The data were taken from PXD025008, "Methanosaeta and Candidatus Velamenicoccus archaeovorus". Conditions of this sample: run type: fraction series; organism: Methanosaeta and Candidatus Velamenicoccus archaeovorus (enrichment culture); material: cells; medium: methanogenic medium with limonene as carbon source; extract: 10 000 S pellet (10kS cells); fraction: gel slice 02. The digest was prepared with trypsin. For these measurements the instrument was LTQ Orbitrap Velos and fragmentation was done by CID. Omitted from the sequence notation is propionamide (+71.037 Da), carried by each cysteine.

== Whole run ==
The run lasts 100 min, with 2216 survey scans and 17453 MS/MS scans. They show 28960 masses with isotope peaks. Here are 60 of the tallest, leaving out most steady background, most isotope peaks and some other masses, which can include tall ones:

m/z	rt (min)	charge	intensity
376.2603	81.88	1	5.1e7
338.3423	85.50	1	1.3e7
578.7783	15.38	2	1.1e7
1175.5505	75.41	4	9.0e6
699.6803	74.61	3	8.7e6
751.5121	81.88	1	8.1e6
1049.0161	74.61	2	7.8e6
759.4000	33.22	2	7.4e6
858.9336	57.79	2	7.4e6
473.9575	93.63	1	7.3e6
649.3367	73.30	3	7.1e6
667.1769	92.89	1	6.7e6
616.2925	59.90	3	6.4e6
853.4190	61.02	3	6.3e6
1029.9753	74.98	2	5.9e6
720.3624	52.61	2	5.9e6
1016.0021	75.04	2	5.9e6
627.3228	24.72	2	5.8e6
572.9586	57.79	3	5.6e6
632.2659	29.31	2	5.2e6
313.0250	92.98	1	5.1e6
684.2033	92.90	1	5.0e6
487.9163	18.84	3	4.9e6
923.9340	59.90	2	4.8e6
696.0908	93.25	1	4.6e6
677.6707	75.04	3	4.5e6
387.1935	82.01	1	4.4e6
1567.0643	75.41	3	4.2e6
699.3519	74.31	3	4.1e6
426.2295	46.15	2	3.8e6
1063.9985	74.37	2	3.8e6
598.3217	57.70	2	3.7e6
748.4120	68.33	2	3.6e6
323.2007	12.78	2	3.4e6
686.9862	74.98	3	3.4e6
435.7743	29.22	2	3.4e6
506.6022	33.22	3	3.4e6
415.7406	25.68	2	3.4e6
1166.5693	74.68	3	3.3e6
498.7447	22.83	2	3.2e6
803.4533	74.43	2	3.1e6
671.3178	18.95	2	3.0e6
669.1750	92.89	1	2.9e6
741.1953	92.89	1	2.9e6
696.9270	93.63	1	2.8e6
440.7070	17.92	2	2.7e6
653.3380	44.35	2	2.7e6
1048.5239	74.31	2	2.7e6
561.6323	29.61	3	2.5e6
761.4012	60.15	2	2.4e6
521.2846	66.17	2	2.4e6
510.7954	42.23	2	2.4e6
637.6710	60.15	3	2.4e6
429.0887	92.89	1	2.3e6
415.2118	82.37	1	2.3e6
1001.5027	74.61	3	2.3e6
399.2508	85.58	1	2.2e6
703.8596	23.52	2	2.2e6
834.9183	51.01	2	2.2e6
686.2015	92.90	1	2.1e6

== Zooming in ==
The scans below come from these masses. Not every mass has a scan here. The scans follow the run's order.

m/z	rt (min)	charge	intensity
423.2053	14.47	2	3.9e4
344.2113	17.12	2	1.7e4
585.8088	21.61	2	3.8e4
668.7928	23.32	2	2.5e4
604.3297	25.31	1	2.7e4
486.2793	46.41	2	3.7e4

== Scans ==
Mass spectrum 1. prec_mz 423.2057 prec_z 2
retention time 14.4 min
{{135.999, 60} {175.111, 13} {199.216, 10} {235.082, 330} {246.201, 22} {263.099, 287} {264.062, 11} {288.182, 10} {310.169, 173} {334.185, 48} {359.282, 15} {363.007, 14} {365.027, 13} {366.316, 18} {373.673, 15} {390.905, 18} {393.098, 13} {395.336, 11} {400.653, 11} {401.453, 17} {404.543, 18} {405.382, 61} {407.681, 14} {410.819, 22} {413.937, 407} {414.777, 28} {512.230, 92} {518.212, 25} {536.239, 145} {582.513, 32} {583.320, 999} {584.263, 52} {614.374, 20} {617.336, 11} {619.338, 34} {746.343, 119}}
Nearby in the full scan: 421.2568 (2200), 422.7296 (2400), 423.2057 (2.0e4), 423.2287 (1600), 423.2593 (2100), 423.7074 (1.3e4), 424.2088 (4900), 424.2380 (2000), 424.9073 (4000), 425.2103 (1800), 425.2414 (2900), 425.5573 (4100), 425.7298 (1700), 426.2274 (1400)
Candidate peptides:
1. VYASDYK (prob. 98%)
Assignments: 310.169 is y2, 512.230 is y4, 746.343 is y6, 373.673 is y6^2+, 334.185 is b3, 536.239 is b5, 518.212 is b5-H2O

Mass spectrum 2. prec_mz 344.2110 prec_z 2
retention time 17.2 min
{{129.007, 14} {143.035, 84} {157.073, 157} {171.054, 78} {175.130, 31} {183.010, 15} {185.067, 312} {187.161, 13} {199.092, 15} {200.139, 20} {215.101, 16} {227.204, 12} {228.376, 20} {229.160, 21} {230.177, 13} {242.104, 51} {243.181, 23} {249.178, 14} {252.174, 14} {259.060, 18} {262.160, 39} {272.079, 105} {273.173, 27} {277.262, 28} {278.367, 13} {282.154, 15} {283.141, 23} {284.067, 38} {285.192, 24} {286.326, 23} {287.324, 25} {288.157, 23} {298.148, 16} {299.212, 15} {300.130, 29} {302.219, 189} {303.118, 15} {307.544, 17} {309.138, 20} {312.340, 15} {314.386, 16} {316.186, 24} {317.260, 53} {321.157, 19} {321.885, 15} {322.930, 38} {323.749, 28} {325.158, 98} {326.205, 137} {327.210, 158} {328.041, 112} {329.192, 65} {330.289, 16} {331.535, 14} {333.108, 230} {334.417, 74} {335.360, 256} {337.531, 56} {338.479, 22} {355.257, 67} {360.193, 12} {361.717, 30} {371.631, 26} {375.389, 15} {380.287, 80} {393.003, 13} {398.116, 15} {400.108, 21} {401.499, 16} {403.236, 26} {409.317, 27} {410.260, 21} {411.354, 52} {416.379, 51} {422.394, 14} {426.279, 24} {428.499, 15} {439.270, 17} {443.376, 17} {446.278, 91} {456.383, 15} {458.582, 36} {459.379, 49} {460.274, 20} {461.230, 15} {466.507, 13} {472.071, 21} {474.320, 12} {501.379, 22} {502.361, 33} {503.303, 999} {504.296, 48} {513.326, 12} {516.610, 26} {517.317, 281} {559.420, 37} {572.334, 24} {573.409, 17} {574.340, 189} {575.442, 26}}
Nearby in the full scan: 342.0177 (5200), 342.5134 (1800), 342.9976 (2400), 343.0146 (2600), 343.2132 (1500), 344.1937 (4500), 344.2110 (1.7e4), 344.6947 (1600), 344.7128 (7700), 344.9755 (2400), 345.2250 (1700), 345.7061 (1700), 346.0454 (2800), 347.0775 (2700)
Candidate peptides:
1. IAGLASR (prob. 99%)
Assignments: 446.278 is y4, 503.303 is y5, 574.340 is y6, 426.279 is b5, 329.192 is int. GLAS

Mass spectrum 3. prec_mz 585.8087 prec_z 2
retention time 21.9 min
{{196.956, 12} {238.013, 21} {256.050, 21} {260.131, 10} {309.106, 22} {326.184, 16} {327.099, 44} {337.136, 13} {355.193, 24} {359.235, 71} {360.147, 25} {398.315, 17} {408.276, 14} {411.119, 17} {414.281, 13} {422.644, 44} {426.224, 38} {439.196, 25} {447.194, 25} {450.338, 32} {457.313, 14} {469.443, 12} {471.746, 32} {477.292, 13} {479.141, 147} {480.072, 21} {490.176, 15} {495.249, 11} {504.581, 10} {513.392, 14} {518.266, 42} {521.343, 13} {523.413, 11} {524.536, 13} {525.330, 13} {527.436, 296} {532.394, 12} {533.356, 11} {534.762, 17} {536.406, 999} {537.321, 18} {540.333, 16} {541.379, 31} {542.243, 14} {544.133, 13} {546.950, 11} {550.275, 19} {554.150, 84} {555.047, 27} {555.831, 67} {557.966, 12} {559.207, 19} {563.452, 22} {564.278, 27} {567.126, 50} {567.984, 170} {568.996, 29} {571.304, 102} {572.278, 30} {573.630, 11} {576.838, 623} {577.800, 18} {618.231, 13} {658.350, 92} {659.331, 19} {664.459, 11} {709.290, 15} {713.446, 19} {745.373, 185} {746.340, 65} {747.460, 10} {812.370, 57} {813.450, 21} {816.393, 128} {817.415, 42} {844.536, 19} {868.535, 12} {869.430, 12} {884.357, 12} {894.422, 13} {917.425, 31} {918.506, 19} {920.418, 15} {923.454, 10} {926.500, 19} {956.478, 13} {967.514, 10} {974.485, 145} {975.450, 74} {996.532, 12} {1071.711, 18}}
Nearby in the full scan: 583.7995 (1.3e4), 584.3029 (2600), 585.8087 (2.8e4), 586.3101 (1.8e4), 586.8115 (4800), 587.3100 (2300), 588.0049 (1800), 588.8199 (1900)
Candidate peptides:
1. VPGTASSPDAIR (prob. 99%)
Assignments: 359.235 is y3, 571.304 is y5, 658.350 is y6, 745.373 is y7, 816.393 is y8, 917.425 is y9, 974.485 is y10, 355.193 is b4, 426.224 is b5, 812.370 is b9, 996.532 is b11, 956.478 is y10-H2O, 495.249 is b6-H2O

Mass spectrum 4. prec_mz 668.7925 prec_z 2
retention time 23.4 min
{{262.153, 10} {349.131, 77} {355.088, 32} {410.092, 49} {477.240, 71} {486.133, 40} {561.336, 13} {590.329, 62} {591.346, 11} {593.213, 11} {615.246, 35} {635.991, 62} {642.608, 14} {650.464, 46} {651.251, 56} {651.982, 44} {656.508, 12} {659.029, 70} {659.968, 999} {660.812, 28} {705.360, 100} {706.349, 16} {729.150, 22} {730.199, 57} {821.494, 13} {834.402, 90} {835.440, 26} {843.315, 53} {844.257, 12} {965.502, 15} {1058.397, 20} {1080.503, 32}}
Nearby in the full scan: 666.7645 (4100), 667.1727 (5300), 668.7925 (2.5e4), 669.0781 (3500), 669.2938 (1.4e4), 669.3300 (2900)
Candidate peptides:
1. QQDMEDLQSSR (prob. 99%)
Assignments: 262.153 is y2, 477.240 is y4, 590.329 is y5, 705.360 is y6, 834.402 is y7, 843.315 is b7-NH3

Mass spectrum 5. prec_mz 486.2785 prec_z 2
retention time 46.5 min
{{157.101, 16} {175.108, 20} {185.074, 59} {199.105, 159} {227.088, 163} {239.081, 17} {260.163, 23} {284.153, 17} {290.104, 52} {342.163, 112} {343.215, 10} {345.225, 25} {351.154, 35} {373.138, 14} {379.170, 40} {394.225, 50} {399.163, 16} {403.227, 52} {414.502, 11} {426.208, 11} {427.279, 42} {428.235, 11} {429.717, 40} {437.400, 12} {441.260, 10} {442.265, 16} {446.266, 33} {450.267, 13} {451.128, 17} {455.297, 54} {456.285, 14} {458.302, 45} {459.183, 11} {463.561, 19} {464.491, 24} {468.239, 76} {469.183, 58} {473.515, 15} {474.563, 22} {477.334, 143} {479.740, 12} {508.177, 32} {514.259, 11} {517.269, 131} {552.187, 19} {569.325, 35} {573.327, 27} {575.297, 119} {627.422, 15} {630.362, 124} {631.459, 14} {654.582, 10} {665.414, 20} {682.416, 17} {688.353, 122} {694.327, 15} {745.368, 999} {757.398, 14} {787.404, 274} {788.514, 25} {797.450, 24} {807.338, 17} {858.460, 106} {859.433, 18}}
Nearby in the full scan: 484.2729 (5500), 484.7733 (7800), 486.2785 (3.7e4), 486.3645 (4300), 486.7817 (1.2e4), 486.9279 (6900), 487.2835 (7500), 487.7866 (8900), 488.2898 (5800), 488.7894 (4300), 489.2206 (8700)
Candidate peptides:
1. ILDLNIDR (prob. 99%)
Assignments: 403.227 is y3, 517.269 is y4, 630.362 is y5, 745.368 is y6, 858.460 is y7, 455.297 is b4, 569.325 is b5, 682.416 is b6, 797.450 is b7

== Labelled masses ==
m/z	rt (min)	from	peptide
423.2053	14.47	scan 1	VYASDYK
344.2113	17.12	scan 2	IAGLASR
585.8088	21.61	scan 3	VPGTASSPDAIR
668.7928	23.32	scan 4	QQDMEDLQSSR
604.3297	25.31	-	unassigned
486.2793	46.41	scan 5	ILDLNIDR